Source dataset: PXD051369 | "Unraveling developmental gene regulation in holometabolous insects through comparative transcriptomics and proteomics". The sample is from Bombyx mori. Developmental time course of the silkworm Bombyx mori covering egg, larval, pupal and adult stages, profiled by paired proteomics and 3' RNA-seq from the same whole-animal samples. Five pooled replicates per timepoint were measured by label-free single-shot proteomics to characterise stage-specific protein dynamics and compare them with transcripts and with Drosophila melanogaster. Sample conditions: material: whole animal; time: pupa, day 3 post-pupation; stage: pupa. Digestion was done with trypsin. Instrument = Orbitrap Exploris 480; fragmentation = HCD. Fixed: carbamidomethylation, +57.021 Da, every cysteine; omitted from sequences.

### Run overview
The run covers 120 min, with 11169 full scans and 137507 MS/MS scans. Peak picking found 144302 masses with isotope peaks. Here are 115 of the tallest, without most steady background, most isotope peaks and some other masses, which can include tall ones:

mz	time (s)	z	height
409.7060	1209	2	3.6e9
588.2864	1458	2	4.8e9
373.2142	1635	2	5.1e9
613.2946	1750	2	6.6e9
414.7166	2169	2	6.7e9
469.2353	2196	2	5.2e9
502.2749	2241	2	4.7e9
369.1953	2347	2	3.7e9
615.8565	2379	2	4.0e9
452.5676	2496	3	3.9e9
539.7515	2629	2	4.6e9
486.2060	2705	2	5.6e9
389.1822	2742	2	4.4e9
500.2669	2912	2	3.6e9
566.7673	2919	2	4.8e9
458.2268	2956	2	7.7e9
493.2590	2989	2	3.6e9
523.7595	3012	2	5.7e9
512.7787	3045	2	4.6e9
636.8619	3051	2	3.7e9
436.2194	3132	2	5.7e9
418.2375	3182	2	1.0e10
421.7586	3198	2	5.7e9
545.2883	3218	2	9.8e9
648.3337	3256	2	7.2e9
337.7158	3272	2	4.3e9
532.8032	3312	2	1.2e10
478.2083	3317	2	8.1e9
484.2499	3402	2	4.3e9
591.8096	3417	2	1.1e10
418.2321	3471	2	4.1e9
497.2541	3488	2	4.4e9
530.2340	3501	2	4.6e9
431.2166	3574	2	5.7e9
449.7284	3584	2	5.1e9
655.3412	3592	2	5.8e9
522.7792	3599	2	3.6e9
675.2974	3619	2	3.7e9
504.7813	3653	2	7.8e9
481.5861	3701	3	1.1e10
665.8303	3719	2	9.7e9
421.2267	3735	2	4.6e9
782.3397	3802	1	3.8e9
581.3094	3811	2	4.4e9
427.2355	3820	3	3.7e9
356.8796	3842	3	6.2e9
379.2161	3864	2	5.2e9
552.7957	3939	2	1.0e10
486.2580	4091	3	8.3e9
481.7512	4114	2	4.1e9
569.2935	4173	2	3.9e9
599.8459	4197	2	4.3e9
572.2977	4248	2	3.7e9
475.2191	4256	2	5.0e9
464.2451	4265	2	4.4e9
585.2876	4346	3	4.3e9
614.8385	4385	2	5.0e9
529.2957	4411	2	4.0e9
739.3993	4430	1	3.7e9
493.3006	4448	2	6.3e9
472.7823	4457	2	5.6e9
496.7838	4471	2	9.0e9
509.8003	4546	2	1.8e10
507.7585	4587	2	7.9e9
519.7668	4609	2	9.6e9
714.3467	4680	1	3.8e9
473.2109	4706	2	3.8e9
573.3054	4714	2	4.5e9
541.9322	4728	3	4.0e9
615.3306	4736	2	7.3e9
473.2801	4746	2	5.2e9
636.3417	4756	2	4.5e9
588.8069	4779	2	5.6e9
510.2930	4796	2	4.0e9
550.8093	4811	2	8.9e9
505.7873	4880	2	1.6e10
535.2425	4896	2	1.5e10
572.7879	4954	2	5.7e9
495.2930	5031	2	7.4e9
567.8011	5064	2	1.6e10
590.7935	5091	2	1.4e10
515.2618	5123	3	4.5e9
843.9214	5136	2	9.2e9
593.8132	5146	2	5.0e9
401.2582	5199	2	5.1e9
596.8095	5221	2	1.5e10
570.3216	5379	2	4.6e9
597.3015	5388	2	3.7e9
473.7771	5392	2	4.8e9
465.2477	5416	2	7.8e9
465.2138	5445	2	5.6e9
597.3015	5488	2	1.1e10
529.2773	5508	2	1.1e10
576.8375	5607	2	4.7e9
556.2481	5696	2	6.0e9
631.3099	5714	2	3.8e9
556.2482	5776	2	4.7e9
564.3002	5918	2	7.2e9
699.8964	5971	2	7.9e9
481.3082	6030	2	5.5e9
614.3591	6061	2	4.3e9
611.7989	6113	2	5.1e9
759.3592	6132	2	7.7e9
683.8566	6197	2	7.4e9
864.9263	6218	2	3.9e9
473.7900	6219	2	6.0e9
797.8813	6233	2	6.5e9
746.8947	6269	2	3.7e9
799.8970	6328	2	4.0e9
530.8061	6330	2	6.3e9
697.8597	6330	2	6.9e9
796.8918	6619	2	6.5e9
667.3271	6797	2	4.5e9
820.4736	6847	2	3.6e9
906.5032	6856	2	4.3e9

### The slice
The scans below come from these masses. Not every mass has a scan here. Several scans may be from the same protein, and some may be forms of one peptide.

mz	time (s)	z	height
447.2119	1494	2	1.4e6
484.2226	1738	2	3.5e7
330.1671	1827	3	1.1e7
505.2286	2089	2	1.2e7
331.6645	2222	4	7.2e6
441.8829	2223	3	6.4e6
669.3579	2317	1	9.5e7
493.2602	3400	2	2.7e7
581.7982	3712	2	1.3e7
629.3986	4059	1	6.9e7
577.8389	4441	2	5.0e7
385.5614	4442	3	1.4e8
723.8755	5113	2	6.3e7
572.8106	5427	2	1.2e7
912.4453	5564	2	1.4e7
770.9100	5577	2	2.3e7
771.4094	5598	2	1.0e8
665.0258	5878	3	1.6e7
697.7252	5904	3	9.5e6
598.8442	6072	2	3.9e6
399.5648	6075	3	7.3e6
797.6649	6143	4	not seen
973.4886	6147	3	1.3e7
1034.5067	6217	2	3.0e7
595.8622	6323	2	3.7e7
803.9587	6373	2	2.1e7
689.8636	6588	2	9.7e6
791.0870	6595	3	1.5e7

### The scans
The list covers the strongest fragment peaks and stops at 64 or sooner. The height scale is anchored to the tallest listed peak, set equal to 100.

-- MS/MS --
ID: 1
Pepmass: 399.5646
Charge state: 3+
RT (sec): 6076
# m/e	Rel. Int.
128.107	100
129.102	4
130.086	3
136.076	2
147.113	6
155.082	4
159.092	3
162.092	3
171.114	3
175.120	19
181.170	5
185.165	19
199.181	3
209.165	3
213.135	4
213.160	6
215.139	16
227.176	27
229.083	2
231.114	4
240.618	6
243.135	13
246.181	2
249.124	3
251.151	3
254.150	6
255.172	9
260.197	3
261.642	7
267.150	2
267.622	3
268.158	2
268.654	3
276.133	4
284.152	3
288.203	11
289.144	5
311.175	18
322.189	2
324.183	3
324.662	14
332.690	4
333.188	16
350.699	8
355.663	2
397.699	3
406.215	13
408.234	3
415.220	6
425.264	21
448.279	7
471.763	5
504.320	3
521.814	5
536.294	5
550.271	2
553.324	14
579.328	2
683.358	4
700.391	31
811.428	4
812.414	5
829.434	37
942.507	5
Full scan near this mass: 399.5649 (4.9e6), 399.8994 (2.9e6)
Candidates, best first: {"(+42.01)-LVIEFQHLR": "85%"}
Source protein: V-type proton ATPase subunit (732966, Q1HPX1)
Identified fragments: 175.120 y1 | 288.203 y2 | 425.264 y3 | 213.135 y3^2+ | 553.324 y4 | 700.391 y5 | 350.699 y5^2+ | 829.434 y6 | 415.220 y6^2+ | 471.763 y7^2+ | 255.172 b2 | 408.234 y3-NH3 | 536.294 y4-NH3 | 268.654 y4-NH3^2+ | 811.428 y6-H2O | 812.414 y6-NH3 | 406.215 y6-H2O^2+ | 128.107 a1 | 227.176 a2 | 185.165 int. VI-CO | 213.160 int. VI | 215.139 int. IE-CO | 243.135 int. IE | 251.151 int. HL | 276.133 int. FQ

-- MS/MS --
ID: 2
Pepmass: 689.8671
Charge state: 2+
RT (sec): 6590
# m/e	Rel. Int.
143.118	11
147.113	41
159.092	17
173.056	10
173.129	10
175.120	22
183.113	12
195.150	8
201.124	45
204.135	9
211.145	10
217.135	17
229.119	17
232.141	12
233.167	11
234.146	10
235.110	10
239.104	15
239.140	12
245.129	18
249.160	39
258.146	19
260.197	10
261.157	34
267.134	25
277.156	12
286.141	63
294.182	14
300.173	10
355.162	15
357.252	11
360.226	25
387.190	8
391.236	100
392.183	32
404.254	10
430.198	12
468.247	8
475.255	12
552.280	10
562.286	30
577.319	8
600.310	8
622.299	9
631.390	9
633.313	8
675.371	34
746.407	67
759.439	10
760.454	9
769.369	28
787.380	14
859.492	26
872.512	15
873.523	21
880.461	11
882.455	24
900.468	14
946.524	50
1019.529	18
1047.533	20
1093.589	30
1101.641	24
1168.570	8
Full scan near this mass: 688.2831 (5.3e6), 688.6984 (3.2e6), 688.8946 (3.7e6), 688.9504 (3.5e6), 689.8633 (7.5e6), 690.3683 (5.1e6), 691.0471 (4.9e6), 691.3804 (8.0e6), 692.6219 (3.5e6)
Candidates, best first: {"DGLFSIALSDVGGK": "99%"}
Source protein: Yellow-fb (693002, Q2HZG3)
Identified fragments: 147.113 y1 | 204.135 y2 | 261.157 y3 | 360.226 y4 | 475.255 y5 | 562.286 y6 | 675.371 y7 | 746.407 y8 | 859.492 y9 | 946.524 y10 | 1093.589 y11 | 173.056 b2 | 286.141 b3 | 258.146 a3 | 387.190 int. ALSD

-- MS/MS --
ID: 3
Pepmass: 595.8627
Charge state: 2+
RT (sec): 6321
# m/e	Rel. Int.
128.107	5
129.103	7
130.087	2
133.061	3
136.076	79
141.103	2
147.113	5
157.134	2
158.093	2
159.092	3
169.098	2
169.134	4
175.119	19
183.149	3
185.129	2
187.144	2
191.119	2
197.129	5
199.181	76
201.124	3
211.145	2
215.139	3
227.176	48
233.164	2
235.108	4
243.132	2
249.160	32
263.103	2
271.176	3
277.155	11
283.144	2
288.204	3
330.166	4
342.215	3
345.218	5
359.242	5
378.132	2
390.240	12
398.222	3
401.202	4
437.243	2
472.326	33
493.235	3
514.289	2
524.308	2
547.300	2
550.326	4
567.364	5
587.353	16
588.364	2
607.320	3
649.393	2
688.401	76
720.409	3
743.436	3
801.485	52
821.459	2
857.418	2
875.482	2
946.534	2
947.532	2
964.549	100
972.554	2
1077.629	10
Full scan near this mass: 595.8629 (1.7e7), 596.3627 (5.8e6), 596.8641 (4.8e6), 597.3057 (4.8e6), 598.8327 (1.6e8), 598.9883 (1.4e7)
Candidates, best first: {"LLYITDLAIR": "99%"}
Source protein: Yellow-fb (693002, Q2HZG3)
Identified fragments: 175.119 y1 | 288.204 y2 | 359.242 y3 | 472.326 y4 | 587.353 y5 | 688.401 y6 | 801.485 y7 | 964.549 y8 | 1077.629 y9 | 227.176 b2 | 390.240 b3 | 158.093 y1-NH3 | 271.176 y2-NH3 | 342.215 y3-NH3 | 946.534 y8-H2O | 199.181 a2 | 157.134 int. LA-CO | 185.129 int. LA | 187.144 int. IT-CO | 197.129 int. IT-H2O | 215.139 int. IT | 249.160 int. LY-CO | 277.155 int. LY | 330.166 int. ITD | 401.202 int. TDLA | 136.076 immonium Y | 947.532 y8-H2O 13C

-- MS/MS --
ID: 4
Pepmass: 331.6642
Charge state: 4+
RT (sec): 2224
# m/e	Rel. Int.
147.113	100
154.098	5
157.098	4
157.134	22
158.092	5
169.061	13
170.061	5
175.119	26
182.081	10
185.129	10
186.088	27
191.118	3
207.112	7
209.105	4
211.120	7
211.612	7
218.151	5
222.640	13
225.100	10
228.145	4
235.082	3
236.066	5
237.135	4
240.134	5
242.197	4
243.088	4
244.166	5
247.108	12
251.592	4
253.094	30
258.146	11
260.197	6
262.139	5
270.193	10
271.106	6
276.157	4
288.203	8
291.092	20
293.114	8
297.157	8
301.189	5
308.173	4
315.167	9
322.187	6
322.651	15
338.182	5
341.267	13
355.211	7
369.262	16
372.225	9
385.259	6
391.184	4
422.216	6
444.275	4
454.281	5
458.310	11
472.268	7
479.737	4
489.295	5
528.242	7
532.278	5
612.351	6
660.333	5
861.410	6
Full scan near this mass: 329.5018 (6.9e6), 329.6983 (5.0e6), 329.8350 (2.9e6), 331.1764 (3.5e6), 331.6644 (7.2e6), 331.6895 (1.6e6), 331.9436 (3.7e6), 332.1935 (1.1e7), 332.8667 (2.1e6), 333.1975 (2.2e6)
Candidates, best first: {"IDHPSFVHDEK": "99%"}
Source protein: Yellow-fb (693002, Q2HZG3)
Identified fragments: 147.113 y1 | 276.157 y2 | 391.184 y3 | 528.242 y4 | 861.410 y7 | 479.737 y8^2+ | 258.146 y2-H2O | 338.182 a3

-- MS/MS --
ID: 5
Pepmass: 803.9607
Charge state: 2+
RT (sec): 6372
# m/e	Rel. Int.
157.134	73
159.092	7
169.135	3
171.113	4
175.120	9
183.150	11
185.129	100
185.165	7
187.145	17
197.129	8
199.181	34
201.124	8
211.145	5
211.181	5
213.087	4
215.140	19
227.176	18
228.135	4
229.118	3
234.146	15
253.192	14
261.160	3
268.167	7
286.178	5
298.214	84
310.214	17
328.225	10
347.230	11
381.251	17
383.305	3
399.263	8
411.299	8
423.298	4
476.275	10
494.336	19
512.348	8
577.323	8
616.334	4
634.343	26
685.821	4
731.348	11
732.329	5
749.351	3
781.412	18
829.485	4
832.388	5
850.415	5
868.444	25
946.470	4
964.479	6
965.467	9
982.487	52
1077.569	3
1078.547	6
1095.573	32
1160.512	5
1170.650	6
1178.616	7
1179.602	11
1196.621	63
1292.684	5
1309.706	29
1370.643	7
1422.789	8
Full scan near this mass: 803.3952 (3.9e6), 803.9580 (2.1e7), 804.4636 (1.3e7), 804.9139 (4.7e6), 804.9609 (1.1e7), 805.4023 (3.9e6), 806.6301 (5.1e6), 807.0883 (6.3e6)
Candidates, best first: {"AIIITINSFGTELSK": "99%"}
Source protein: V-type proton ATPase subunit (732966, Q1HPX1)
Identified fragments: 234.146 y2 | 347.230 y3 | 476.275 y4 | 577.323 y5 | 634.343 y6 | 781.412 y7 | 868.444 y8 | 982.487 y9 | 1095.573 y10 | 1196.621 y11 | 1309.706 y12 | 1422.789 y13 | 185.129 b2 | 298.214 b3 | 411.299 b4 | 512.348 b5 | 616.334 y6-H2O | 964.479 y9-H2O | 965.467 y9-NH3 | 1077.569 y10-H2O | 1078.547 y10-NH3 | 1178.616 y11-H2O | 1179.602 y11-NH3 | 1292.684 y12-NH3 | 494.336 b5-H2O | 157.134 a2 | 383.305 a4 | 187.145 int. IT-CO | 197.129 int. IT-H2O | 199.181 int. II-CO | 201.124 int. LS | 215.140 int. IT | 227.176 int. II | 228.135 int. IN | 310.214 int. IIT-H2O | 328.225 int. IIT

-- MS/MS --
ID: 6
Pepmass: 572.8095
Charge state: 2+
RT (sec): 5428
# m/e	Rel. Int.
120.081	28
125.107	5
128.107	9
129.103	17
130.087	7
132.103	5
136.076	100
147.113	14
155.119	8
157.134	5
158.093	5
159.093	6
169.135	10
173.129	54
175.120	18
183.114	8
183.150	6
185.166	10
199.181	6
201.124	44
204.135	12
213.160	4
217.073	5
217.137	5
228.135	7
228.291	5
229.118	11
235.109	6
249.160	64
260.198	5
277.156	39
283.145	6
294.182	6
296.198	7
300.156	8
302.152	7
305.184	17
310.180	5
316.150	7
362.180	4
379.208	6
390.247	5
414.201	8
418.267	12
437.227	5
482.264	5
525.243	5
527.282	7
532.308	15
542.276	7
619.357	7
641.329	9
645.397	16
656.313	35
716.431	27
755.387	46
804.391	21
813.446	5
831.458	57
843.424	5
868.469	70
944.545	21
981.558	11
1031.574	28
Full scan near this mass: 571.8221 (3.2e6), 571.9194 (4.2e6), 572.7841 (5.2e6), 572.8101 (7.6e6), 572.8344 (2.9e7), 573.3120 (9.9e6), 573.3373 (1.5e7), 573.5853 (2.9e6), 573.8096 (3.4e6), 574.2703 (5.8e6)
Candidates, best first: {"YLLVNYGFR": "99%"}
Source protein: Monocarboxylate transporter (A0A8R2AQI6)
Identified fragments: 175.120 y1 | 379.208 y3 | 542.276 y4 | 656.313 y5 | 755.387 y6 | 868.469 y7 | 981.558 y8 | 277.156 b2 | 158.093 y1-NH3 | 362.180 y3-NH3 | 525.243 y4-NH3 | 249.160 a2 | 185.166 int. LV-CO | 213.160 int. LV | 120.081 immonium F | 136.076 immonium Y

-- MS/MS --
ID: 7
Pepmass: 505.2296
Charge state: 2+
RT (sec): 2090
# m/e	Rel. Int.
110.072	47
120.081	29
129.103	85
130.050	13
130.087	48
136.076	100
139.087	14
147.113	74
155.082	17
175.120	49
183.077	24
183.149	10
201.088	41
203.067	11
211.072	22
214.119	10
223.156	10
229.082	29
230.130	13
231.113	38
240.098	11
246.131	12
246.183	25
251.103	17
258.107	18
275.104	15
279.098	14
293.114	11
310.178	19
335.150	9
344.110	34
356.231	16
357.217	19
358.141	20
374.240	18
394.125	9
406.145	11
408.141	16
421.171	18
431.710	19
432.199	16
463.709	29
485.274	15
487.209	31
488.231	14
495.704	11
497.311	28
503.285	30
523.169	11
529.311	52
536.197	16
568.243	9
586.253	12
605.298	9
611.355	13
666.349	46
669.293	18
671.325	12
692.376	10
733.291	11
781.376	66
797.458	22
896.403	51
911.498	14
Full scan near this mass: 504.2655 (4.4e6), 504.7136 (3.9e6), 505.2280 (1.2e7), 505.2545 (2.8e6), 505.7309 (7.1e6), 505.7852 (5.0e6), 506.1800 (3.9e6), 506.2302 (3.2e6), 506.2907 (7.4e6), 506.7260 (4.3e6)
Candidates, best first: {"(+42.01)-ADDYEQVK": "85%"}
Source protein: V-type proton ATPase subunit (732966, Q1HPX1)
Identified fragments: 147.113 y1 | 246.183 y2 | 374.240 y3 | 503.285 y4 | 666.349 y5 | 781.376 y6 | 896.403 y7 | 229.082 b2 | 344.110 b3 | 129.103 y1-H2O | 130.087 y1-NH3 | 356.231 y3-H2O | 357.217 y3-NH3 | 485.274 y4-H2O | 211.072 b2-H2O | 201.088 a2 | 394.125 int. DDY | 408.141 int. DYE | 421.171 int. YEQ | 523.169 int. DDYE | 136.076 immonium Y

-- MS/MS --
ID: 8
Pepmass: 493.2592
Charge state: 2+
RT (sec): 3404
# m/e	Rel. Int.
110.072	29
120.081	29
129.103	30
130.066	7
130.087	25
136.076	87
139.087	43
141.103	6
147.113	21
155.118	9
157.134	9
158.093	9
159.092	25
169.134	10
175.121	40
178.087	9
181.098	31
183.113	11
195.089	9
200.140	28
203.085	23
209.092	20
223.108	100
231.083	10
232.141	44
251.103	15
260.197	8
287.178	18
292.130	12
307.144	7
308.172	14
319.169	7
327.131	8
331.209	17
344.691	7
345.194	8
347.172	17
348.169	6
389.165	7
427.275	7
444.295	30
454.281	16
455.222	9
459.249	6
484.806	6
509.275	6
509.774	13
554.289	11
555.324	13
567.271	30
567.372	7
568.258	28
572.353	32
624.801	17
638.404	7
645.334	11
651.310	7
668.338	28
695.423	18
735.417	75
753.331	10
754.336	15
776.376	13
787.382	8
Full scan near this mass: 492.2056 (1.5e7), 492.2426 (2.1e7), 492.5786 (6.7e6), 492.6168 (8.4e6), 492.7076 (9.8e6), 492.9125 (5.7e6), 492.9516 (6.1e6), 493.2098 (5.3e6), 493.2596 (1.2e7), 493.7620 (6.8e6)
Candidates, best first: {"SYYQLGVR": "99%"}
Source protein: Dipeptidase (A0A8R2HQQ5)
Identified fragments: 175.121 y1 | 331.209 y3 | 444.295 y4 | 572.353 y5 | 735.417 y6 | 251.103 b2 | 158.093 y1-NH3 | 555.324 y5-NH3 | 223.108 a2 | 136.076 immonium Y

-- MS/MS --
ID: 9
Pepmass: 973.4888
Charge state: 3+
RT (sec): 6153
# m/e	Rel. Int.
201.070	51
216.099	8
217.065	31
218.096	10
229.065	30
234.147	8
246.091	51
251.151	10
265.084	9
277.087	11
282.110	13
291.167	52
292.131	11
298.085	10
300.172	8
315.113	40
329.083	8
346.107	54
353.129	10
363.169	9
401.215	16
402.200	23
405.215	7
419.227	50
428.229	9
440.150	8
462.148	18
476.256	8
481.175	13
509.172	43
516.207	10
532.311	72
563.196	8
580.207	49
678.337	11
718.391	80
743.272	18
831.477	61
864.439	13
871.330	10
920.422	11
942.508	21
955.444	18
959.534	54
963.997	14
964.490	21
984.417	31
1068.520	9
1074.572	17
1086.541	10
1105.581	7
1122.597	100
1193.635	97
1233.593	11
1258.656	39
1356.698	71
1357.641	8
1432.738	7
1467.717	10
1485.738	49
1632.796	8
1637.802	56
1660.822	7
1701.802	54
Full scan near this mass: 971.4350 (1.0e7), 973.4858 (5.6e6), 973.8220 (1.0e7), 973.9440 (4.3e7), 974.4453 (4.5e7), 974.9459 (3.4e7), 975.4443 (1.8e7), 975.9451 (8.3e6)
Candidates, best first: {"LHLQGTDYGTFLANEPSPLSVSTIDDK": "90%"}
Source protein: V-type proton ATPase subunit (732966, Q1HPX1)
Identified fragments: 678.337 y6 | 864.439 y8 | 1074.572 y10 | 1258.656 y12 | 251.151 b2 | 1086.541 b10 | 1233.593 b11 | 1660.822 b15 | 1068.520 b10-H2O

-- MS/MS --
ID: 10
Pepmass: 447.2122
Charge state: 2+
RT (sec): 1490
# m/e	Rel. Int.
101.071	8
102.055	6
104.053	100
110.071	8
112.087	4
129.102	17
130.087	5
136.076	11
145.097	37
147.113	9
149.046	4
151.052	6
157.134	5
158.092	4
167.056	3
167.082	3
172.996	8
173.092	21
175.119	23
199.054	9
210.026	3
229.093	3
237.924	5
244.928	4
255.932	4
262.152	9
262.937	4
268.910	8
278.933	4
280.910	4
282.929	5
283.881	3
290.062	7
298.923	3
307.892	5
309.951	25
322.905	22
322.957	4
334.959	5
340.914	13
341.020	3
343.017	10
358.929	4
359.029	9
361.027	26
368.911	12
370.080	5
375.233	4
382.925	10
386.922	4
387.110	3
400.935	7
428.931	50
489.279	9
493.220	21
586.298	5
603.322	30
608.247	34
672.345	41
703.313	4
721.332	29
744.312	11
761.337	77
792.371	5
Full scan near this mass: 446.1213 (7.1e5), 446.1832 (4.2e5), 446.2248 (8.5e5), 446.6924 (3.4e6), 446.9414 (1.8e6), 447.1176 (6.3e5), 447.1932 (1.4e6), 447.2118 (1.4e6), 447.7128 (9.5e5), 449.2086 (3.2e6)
Candidates, best first: {"TAIDSCAR": "99%"}
Source protein: Yellow-fb (693002, Q2HZG3)
Identified fragments: 175.119 y1 | 493.220 y4 | 608.247 y5 | 721.332 y6 | 792.371 y7 | 173.092 b2 | 158.092 y1-NH3 | 145.097 a2 | 112.087 immonium R-NH3

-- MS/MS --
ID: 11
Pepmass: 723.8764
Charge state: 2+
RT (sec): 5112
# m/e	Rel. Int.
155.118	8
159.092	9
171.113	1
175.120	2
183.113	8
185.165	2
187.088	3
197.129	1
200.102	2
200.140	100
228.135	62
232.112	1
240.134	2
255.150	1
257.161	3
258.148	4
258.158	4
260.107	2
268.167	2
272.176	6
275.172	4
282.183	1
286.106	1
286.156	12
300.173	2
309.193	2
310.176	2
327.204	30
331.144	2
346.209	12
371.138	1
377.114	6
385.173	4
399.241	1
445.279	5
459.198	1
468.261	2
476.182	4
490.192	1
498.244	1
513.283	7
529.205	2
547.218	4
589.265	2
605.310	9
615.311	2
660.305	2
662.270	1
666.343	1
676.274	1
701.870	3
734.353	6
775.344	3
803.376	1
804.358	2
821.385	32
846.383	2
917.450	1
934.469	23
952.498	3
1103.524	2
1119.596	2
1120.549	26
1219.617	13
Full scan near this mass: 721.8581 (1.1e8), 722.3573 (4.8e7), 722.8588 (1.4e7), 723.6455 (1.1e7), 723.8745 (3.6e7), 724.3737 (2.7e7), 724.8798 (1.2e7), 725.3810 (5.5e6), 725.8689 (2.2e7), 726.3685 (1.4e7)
Candidates, best first: {"NIVWISECVAQK": "99%"}
Source protein: V-type proton ATPase subunit (732966, Q1HPX1)
Identified fragments: 275.172 y2 | 346.209 y3 | 445.279 y4 | 605.310 y5 | 734.353 y6 | 821.385 y7 | 934.469 y8 | 1120.549 y9 | 1219.617 y10 | 228.135 b2 | 327.204 b3 | 513.283 b4 | 257.161 y2-H2O | 258.148 y2-NH3 | 803.376 y7-H2O | 804.358 y7-NH3 | 917.450 y8-NH3 | 1103.524 y9-NH3 | 309.193 b3-H2O | 310.176 b3-NH3 | 200.140 a2 | 171.113 int. VA | 200.102 int. AQ | 232.112 int. CV-CO | 260.107 int. CV | 272.176 int. WI-CO | 286.156 int. VW | 300.173 int. WI | 331.144 int. CVA | 377.114 int. SEC | 399.241 int. IVW | 476.182 int. SECV | 159.092 immonium W

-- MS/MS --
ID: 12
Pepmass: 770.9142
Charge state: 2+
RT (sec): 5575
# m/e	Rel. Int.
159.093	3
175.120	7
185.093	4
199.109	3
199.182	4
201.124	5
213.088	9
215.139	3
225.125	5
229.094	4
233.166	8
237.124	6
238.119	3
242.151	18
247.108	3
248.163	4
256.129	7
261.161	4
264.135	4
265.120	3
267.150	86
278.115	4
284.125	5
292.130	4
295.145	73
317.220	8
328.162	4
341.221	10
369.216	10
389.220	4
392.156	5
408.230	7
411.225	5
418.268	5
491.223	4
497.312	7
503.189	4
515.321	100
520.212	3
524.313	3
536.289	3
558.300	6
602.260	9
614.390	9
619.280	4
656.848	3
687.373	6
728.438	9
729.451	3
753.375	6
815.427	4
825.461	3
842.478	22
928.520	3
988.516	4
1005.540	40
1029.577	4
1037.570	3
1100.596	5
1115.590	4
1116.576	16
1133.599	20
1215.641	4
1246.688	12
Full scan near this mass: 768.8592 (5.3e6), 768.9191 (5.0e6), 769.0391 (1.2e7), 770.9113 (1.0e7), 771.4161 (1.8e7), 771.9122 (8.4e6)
Candidates, best first: {"FFIQYNNVPTGIK": "99%"}
Source protein: Yellow-fb (693002, Q2HZG3)
Identified fragments: 317.220 y3 | 418.268 y4 | 515.321 y5 | 614.390 y6 | 728.438 y7 | 842.478 y8 | 1005.540 y9 | 1133.599 y10 | 1246.688 y11 | 295.145 b2 | 408.230 b3 | 536.289 b4 | 497.312 y5-H2O | 988.516 y9-NH3 | 1115.590 y10-H2O | 1116.576 y10-NH3 | 558.300 y10-H2O^2+ | 267.150 a2 | 199.109 int. PT | 229.094 int. NN | 233.166 int. FI-CO | 238.119 int. PTG-H2O | 242.151 int. IQ | 256.129 int. PTG | 261.161 int. FI | 264.135 int. QY-CO | 278.115 int. YN | 292.130 int. QY | 328.162 int. NNV | 369.216 int. PTGI | 389.220 int. FIQ | 392.156 int. YNN | 491.223 int. YNNV

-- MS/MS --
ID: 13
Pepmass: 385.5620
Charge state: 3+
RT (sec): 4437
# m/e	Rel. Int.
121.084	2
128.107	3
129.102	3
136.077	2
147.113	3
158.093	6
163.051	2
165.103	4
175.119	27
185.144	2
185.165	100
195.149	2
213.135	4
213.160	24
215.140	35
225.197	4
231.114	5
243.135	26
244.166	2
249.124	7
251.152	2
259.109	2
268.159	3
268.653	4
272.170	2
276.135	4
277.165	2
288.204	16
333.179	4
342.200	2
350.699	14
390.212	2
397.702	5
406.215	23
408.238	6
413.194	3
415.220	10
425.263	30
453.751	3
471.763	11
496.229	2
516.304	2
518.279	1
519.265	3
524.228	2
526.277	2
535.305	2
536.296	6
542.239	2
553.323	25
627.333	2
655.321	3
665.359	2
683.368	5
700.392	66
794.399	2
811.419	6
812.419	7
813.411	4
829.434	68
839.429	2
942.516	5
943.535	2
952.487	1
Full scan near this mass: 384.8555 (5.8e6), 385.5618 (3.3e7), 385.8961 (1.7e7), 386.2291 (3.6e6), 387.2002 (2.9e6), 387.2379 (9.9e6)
Compared with scan 1, the neutral mass is about 42.01 Da lighter. Recurring here: that scan's y3, y3^2+, y4, y5, y5^2+, y6, y6^2+ and y7^2+. Moved by the same mass: that scan's b2 to 213.160.
Candidates, best first: {"LVIEFQHLR": "99%"}
Source protein: V-type proton ATPase subunit (732966, Q1HPX1)
Identified fragments: 175.119 y1 | 288.204 y2 | 425.263 y3 | 213.135 y3^2+ | 553.323 y4 | 277.165 y4^2+ | 700.392 y5 | 350.699 y5^2+ | 829.434 y6 | 415.220 y6^2+ | 942.516 y7 | 471.763 y7^2+ | 213.160 b2 | 158.093 y1-NH3 | 408.238 y3-NH3 | 536.296 y4-NH3 | 268.653 y4-NH3^2+ | 683.368 y5-NH3 | 811.419 y6-H2O | 406.215 y6-H2O^2+ | 195.149 b2-H2O | 185.165 a2 | 215.140 int. IE-CO | 243.135 int. IE | 251.152 int. HL | 276.135 int. FQ | 413.194 int. FQH | 526.277 int. FQHL | 542.239 int. EFQH

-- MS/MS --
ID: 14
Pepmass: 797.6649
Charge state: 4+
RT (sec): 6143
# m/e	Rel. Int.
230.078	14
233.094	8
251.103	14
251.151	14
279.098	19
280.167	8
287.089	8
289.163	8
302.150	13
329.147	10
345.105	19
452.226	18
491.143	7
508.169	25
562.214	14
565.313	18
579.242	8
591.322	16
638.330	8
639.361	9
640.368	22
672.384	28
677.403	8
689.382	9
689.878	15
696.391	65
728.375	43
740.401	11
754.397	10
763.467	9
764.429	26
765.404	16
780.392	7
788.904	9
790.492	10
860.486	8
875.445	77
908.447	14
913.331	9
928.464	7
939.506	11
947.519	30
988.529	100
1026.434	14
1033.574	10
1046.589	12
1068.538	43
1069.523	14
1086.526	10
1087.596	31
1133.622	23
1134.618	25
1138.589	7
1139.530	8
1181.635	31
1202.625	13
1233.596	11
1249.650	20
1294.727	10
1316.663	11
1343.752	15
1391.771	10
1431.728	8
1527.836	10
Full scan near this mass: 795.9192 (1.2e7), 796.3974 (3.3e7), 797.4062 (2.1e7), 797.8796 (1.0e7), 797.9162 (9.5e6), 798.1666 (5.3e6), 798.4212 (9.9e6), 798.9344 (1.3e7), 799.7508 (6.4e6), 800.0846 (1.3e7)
Against scan 9, the neutral mass is about 269.19 Da heavier. The peaks in common include scan 9's b2, b10 and b11. Shifted by that mass: that scan's y6 to 947.519 (y8 here), y8 to 1133.622 (y10 here), y10 to 1343.752 (y12 here), y12 to 1527.836 (y14 here).
Candidates, best first: {"LHLQGTDYGTFLANEPSPLSVSTIDDKLR": "90%"}
Source protein: V-type proton ATPase subunit (732966, Q1HPX1)
Identified fragments: 860.486 y7 | 947.519 y8 | 1046.589 y9 | 1133.622 y10 | 1343.752 y12 | 672.384 y12^2+ | 1527.836 y14 | 764.429 y14^2+ | 251.151 b2 | 928.464 b8 | 1086.526 b10 | 1233.596 b11 | 1134.618 y10 13C
Likely interfering peptide: YDNDVLFYIYNR (2+, m/z 797.88): 279.098 b2 | 289.163 y2 | 452.226 y3 | 508.169 b4 | 565.313 y4 | 728.375 y5 | 875.445 y6 | 988.529 y7 | 1087.596 y8 | 1202.625 y9 | 1316.663 y10

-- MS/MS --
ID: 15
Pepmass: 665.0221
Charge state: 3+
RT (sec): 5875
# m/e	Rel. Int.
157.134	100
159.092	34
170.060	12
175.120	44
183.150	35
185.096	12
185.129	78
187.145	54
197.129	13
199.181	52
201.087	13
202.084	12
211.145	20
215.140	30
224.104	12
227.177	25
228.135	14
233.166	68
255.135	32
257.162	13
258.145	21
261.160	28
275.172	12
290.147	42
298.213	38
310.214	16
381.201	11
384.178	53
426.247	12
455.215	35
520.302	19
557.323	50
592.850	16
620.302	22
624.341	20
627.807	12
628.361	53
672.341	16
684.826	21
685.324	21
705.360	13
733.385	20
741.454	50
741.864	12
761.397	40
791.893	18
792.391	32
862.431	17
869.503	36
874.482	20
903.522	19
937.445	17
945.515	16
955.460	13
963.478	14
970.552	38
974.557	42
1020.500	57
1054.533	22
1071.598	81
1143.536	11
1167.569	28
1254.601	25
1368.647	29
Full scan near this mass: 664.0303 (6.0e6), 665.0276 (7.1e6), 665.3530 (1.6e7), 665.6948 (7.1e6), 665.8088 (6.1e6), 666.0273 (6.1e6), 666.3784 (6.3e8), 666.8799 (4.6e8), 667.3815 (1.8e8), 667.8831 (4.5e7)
Against scan 5, the neutral mass is about 386.14 Da heavier. Shared peaks include scan 5's b2 and b3. Shifted by that mass: that scan's y3 to 733.385 (y6 here), y4 to 862.431 (y7 here), y5 to 963.478 (y8 here), y6 to 1020.500 (y9 here), y7 to 1167.569 (y10 here).
Candidates, best first: {"AIIITINSFGTELSKDDR": "90%"}
Source protein: V-type proton ATPase subunit (732966, Q1HPX1)
Identified fragments: 175.120 y1 | 290.147 y2 | 620.302 y5 | 733.385 y6 | 862.431 y7 | 963.478 y8 | 1020.500 y9 | 1167.569 y10 | 1254.601 y11 | 627.807 y11^2+ | 1368.647 y12 | 684.826 y12^2+ | 791.893 y14^2+ | 185.129 b2 | 298.213 b3 | 157.134 a2 | 685.324 y12^2+ 13C | 792.391 y14^2+ 13C

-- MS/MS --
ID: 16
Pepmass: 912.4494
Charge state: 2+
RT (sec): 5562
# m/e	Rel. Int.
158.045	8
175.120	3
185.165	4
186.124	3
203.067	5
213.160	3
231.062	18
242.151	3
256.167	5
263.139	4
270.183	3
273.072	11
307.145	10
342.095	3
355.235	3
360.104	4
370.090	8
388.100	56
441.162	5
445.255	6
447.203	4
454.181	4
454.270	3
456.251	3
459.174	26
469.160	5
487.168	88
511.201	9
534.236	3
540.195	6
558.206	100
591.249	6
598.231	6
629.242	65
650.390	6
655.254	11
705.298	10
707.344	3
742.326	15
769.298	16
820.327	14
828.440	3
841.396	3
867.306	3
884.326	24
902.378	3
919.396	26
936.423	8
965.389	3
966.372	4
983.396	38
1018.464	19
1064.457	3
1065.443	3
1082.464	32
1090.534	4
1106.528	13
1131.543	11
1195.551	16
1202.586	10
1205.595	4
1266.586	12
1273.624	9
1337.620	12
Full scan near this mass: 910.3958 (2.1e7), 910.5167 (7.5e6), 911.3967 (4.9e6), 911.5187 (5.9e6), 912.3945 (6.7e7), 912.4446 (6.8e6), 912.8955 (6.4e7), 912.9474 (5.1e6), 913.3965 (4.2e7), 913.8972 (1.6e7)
Candidates, best first: {"LVGADYVGIGGDFDGVNR": "90%"}
Source protein: Dipeptidase (A0A8R2HQQ5)
Identified fragments: 175.120 y1 | 445.255 y4 | 707.344 y6 | 936.423 y9 | 1106.528 y11 | 1205.595 y12 | 213.160 b2 | 270.183 b3 | 456.251 b5 | 919.396 y9-NH3 | 185.165 a2

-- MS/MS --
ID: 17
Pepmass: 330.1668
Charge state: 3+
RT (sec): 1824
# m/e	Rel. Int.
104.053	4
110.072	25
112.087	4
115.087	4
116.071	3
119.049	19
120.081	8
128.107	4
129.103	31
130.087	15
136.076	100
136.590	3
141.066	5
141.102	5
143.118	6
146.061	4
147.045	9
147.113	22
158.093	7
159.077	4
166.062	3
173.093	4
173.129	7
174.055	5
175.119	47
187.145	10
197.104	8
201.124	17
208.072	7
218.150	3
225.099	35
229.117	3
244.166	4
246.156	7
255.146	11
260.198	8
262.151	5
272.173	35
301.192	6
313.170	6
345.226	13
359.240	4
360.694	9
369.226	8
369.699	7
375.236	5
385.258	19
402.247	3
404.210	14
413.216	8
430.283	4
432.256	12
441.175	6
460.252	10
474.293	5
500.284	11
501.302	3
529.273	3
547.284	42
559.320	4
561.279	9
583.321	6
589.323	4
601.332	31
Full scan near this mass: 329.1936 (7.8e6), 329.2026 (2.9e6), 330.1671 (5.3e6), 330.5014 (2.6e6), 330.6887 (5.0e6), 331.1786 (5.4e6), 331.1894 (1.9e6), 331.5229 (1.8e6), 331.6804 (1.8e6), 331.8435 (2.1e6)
Candidates, best first: {"YSHTDLPR": "99%"}
Source protein: Dipeptidase (A0A8R2HQQ5)
Identified fragments: 175.119 y1 | 272.173 y2 | 136.590 y2^2+ | 385.258 y3 | 500.284 y4 | 601.332 y5 | 369.699 y6^2+ | 413.216 y7^2+ | 158.093 y1-NH3 | 255.146 y2-NH3 | 583.321 y5-H2O | 360.694 y6-H2O^2+ | 404.210 y7-H2O^2+ | 197.104 int. SH-CO | 201.124 int. DL-CO | 225.099 int. SH | 229.117 int. DL | 441.175 int. SHTD | 110.072 immonium H | 112.087 immonium R-NH3 | 136.076 immonium Y

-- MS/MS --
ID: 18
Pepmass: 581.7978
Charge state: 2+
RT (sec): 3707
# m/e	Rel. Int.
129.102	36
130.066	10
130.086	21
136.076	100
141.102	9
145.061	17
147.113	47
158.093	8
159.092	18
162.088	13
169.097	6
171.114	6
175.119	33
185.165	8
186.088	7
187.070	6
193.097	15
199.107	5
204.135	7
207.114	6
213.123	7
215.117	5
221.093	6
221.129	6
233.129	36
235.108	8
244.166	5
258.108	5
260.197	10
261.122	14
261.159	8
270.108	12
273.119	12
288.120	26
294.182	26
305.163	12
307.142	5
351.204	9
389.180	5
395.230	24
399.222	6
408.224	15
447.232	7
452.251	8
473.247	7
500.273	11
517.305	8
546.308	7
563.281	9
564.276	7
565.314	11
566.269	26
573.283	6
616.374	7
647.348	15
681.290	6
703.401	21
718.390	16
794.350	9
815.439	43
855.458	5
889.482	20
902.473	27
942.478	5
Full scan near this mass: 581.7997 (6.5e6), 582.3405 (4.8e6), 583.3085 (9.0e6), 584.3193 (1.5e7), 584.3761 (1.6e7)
Candidates, best first: {"SGQWSVQELK picked at isotope +1": "90%"}
Source protein: Dipeptidase (A0A8R2HQQ5)
Identified fragments: 147.113 y1 | 260.197 y2 | 517.305 y4 | 616.374 y5 | 703.401 y6 | 889.482 y7 | 145.061 b2 | 273.119 b3 | 129.102 y1-H2O | 130.086 y1-NH3 | 500.273 y4-NH3 | 159.092 immonium W

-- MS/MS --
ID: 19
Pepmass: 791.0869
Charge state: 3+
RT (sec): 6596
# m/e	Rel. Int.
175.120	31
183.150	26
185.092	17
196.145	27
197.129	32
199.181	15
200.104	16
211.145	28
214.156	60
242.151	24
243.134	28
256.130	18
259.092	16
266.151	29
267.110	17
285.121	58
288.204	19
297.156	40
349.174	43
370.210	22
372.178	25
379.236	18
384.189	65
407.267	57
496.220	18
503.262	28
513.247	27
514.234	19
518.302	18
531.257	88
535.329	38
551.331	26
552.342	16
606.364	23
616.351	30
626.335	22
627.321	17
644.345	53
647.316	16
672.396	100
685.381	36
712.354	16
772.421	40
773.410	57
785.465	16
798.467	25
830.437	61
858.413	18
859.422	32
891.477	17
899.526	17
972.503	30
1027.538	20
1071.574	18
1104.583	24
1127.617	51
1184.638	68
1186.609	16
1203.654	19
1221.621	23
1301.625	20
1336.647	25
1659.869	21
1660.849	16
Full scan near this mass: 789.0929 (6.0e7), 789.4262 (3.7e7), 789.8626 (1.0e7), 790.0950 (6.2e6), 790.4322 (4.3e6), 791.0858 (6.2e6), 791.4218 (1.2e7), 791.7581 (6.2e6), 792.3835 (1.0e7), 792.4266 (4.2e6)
Candidates, best first: {"QILEEVPLIDGHNDLPWNIR": "90%"}
Source protein: Dipeptidase (A0A8R2HQQ5)
Identified fragments: 175.120 y1 | 288.204 y2 | 685.381 y5 | 798.467 y6 | 1027.538 y8 | 1221.621 y10 | 1336.647 y11 | 1659.869 y14 | 830.437 y14^2+ | 242.151 b2 | 214.156 a2

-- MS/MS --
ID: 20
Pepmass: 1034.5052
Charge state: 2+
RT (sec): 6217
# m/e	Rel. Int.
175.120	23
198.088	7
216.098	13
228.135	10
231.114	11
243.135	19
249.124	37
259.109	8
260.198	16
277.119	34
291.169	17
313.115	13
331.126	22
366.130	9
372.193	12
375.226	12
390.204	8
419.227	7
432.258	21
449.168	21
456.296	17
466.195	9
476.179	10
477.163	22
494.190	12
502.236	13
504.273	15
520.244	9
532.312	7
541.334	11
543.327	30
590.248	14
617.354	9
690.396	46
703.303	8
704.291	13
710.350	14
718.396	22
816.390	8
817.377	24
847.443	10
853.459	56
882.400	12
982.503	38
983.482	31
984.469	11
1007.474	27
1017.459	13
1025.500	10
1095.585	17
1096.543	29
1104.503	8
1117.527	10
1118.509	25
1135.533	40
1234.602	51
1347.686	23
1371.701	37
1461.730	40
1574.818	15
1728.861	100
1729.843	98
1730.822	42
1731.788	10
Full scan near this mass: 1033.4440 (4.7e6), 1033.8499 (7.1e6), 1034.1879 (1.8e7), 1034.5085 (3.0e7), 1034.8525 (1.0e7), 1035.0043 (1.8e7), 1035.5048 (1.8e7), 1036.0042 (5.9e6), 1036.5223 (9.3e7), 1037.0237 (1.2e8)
Candidates, best first: {"QSDYLNLVQCETLEDLK": "99%"}
Source protein: V-type proton ATPase subunit (732966, Q1HPX1)
Identified fragments: 260.198 y2 | 375.226 y3 | 504.273 y4 | 617.354 y5 | 718.396 y6 | 847.443 y7 | 1007.474 y8 | 1135.533 y9 | 1234.602 y10 | 1347.686 y11 | 1461.730 y12 | 1574.818 y13 | 216.098 b2 | 331.126 b3 | 494.190 b4 | 1117.527 y9-H2O | 1118.509 y9-NH3 | 198.088 b2-H2O | 313.115 b3-H2O | 476.179 b4-H2O | 477.163 b4-NH3 | 590.248 b5-NH3 | 703.303 b6-H2O | 704.291 b6-NH3 | 816.390 b7-H2O | 817.377 b7-NH3 | 466.195 a4 | 1025.500 precursor-H2O^2+ | 366.130 int. SDY

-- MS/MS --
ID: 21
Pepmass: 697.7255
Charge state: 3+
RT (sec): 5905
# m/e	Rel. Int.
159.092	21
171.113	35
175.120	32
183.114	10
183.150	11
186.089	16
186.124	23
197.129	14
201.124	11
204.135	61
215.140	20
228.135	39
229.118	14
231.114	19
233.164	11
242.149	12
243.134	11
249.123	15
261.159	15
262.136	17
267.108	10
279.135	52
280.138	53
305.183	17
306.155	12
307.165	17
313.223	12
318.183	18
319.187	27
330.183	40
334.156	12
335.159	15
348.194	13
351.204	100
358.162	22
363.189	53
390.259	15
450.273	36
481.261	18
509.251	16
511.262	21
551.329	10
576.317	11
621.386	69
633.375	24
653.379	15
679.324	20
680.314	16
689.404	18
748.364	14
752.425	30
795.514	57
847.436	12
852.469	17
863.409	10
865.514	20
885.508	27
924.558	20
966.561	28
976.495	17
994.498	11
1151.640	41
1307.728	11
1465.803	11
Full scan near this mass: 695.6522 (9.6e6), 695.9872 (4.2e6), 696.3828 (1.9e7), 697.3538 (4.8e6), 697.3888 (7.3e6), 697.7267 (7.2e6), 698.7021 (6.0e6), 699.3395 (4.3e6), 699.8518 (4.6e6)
Candidates, best first: {"AVGLANVGTGVGQTLMPHLVR picked at isotope +1": "99%"}
Source protein: Monocarboxylate transporter (A0A8R2AQI6)
Identified fragments: 175.120 y1 | 621.386 y5 | 752.425 y6 | 865.514 y7 | 966.561 y8 | 1151.640 y10 | 576.317 y10^2+ | 1307.728 y12 | 1465.803 y14 | 171.113 b2 | 228.135 b3 | 242.149 int. GLA

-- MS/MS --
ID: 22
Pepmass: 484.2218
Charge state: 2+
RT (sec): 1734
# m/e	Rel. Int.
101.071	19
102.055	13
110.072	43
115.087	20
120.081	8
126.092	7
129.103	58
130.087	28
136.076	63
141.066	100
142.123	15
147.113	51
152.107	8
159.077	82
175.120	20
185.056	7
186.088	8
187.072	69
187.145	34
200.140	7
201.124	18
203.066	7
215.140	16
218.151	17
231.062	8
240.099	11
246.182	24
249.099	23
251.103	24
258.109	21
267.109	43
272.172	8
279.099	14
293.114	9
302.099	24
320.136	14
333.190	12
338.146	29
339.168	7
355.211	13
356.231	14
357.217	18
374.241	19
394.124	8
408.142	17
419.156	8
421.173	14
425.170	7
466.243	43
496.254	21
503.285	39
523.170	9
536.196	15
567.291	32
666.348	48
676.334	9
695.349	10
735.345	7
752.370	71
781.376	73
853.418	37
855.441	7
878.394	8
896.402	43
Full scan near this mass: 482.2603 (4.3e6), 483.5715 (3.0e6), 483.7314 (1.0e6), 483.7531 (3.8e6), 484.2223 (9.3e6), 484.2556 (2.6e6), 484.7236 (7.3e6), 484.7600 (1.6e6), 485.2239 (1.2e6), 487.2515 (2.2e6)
Compared with scan 7, the neutral mass is about 42.02 Da lighter. The peaks in common include that scan's y1, y2, y3, y4, y5, y6 and y7. Shifted by that mass: that scan's b2 to 187.072, b3 to 302.099.
Candidates, best first: {"ADDYEQVK": "99%"}
Source protein: V-type proton ATPase subunit (732966, Q1HPX1)
Identified fragments: 147.113 y1 | 246.182 y2 | 374.241 y3 | 503.285 y4 | 666.348 y5 | 781.376 y6 | 896.402 y7 | 187.072 b2 | 302.099 b3 | 129.103 y1-H2O | 130.087 y1-NH3 | 356.231 y3-H2O | 357.217 y3-NH3 | 878.394 y7-H2O | 159.077 a2 | 394.124 int. DDY | 408.142 int. DYE | 421.173 int. YEQ | 523.170 int. DDYE | 101.071 immonium Q | 102.055 immonium E | 136.076 immonium Y
Likely interfering peptide: LTGQAYGTR (2+, m/z 483.75): 175.120 y1 | 215.140 b2 | 333.190 y3 | 496.254 y4 | 567.291 y5 | 695.349 y6 | 752.370 y7 | 853.418 y8

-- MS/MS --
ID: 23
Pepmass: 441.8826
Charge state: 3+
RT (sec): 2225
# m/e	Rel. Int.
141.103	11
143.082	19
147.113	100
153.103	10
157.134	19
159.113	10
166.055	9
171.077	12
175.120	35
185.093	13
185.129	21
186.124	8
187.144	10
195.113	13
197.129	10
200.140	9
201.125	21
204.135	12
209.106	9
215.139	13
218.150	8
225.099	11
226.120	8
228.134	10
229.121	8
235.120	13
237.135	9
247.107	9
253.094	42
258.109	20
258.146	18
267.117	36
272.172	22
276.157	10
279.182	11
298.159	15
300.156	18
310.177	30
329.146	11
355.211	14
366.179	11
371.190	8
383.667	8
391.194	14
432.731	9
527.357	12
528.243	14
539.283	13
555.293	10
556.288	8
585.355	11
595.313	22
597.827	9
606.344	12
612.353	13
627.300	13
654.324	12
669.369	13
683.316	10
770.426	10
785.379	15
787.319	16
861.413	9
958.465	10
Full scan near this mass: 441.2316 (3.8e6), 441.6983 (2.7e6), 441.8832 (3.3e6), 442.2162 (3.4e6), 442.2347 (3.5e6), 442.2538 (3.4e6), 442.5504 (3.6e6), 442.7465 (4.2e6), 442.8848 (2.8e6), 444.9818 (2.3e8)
Same neutral mass as scan 4, at another charge and at about the same time. Recurring here: scan 4's y1, y2, y4 and y7.
Candidates, best first: {"IDHPSFVHDEK": "99%"}
Source protein: Yellow-fb (693002, Q2HZG3)
Identified fragments: 147.113 y1 | 276.157 y2 | 528.243 y4 | 861.413 y7 | 958.465 y8 | 229.121 b2 | 366.179 b3 | 258.146 y2-H2O | 201.125 a2 | 683.316 int. PSFVHD

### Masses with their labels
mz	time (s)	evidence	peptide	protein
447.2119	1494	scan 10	TAIDSCAR	Yellow-fb (Q2HZG3)
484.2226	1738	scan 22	ADDYEQVK	V-type proton ATPase subunit (Q1HPX1)
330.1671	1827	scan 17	YSHTDLPR	Dipeptidase (A0A8R2HQQ5)
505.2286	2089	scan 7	(+42.01)-ADDYEQVK	V-type proton ATPase subunit (Q1HPX1)
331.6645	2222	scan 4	IDHPSFVHDEK	Yellow-fb (Q2HZG3)
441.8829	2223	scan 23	IDHPSFVHDEK	Yellow-fb (Q2HZG3)
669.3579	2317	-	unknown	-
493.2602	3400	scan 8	SYYQLGVR	Dipeptidase (A0A8R2HQQ5)
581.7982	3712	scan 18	SGQWSVQELK picked at isotope +1	Dipeptidase (A0A8R2HQQ5)
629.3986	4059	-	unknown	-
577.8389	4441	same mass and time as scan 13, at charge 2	LVIEFQHLR	V-type proton ATPase subunit (Q1HPX1)
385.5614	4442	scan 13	LVIEFQHLR	V-type proton ATPase subunit (Q1HPX1)
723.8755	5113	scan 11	NIVWISECVAQK	V-type proton ATPase subunit (Q1HPX1)
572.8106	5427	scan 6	YLLVNYGFR	Monocarboxylate transporter (A0A8R2AQI6)
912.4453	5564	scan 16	LVGADYVGIGGDFDGVNR	Dipeptidase (A0A8R2HQQ5)
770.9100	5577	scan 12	FFIQYNNVPTGIK	Yellow-fb (Q2HZG3)
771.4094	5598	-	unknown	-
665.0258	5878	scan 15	AIIITINSFGTELSKDDR	V-type proton ATPase subunit (Q1HPX1)
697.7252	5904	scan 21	AVGLANVGTGVGQTLMPHLVR picked at isotope +1	Monocarboxylate transporter (A0A8R2AQI6)
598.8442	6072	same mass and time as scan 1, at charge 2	(+42.01)-LVIEFQHLR	V-type proton ATPase subunit (Q1HPX1)
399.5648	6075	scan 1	(+42.01)-LVIEFQHLR	V-type proton ATPase subunit (Q1HPX1)
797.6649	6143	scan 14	LHLQGTDYGTFLANEPSPLSVSTIDDKLR	V-type proton ATPase subunit (Q1HPX1)
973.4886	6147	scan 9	LHLQGTDYGTFLANEPSPLSVSTIDDK	V-type proton ATPase subunit (Q1HPX1)
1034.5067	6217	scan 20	QSDYLNLVQCETLEDLK	V-type proton ATPase subunit (Q1HPX1)
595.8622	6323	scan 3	LLYITDLAIR	Yellow-fb (Q2HZG3)
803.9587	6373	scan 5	AIIITINSFGTELSK	V-type proton ATPase subunit (Q1HPX1)
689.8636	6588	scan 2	DGLFSIALSDVGGK	Yellow-fb (Q2HZG3)
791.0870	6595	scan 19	QILEEVPLIDGHNDLPWNIR	Dipeptidase (A0A8R2HQQ5)

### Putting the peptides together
- Scans 1, 5, 7, 9, 11, 13, 14, 15, 20 and 22: 8 peptides of V-type proton ATPase subunit (732966, Q1HPX1). These scans cover residues 27-72, 75-83, 217-234, 255-262 and 325-336 of its 348 residues.
- Scans 2, 3, 4, 10, 12 and 23: 5 peptides of Yellow-fb (693002, Q2HZG3). These scans cover residues 71-83, 137-144, 237-247, 262-275 and 365-374 of its 418 residues.
- Scans 6 and 21: 2 peptides of Monocarboxylate transporter (A0A8R2AQI6). These scans cover residues 161-190 of its 528 residues.
- Scans 8, 16, 17, 18 and 19: 5 peptides of Dipeptidase (A0A8R2HQQ5). These scans cover residues 35-54, 81-88, 175-182, 308-325 and 346-355 of its 406 residues.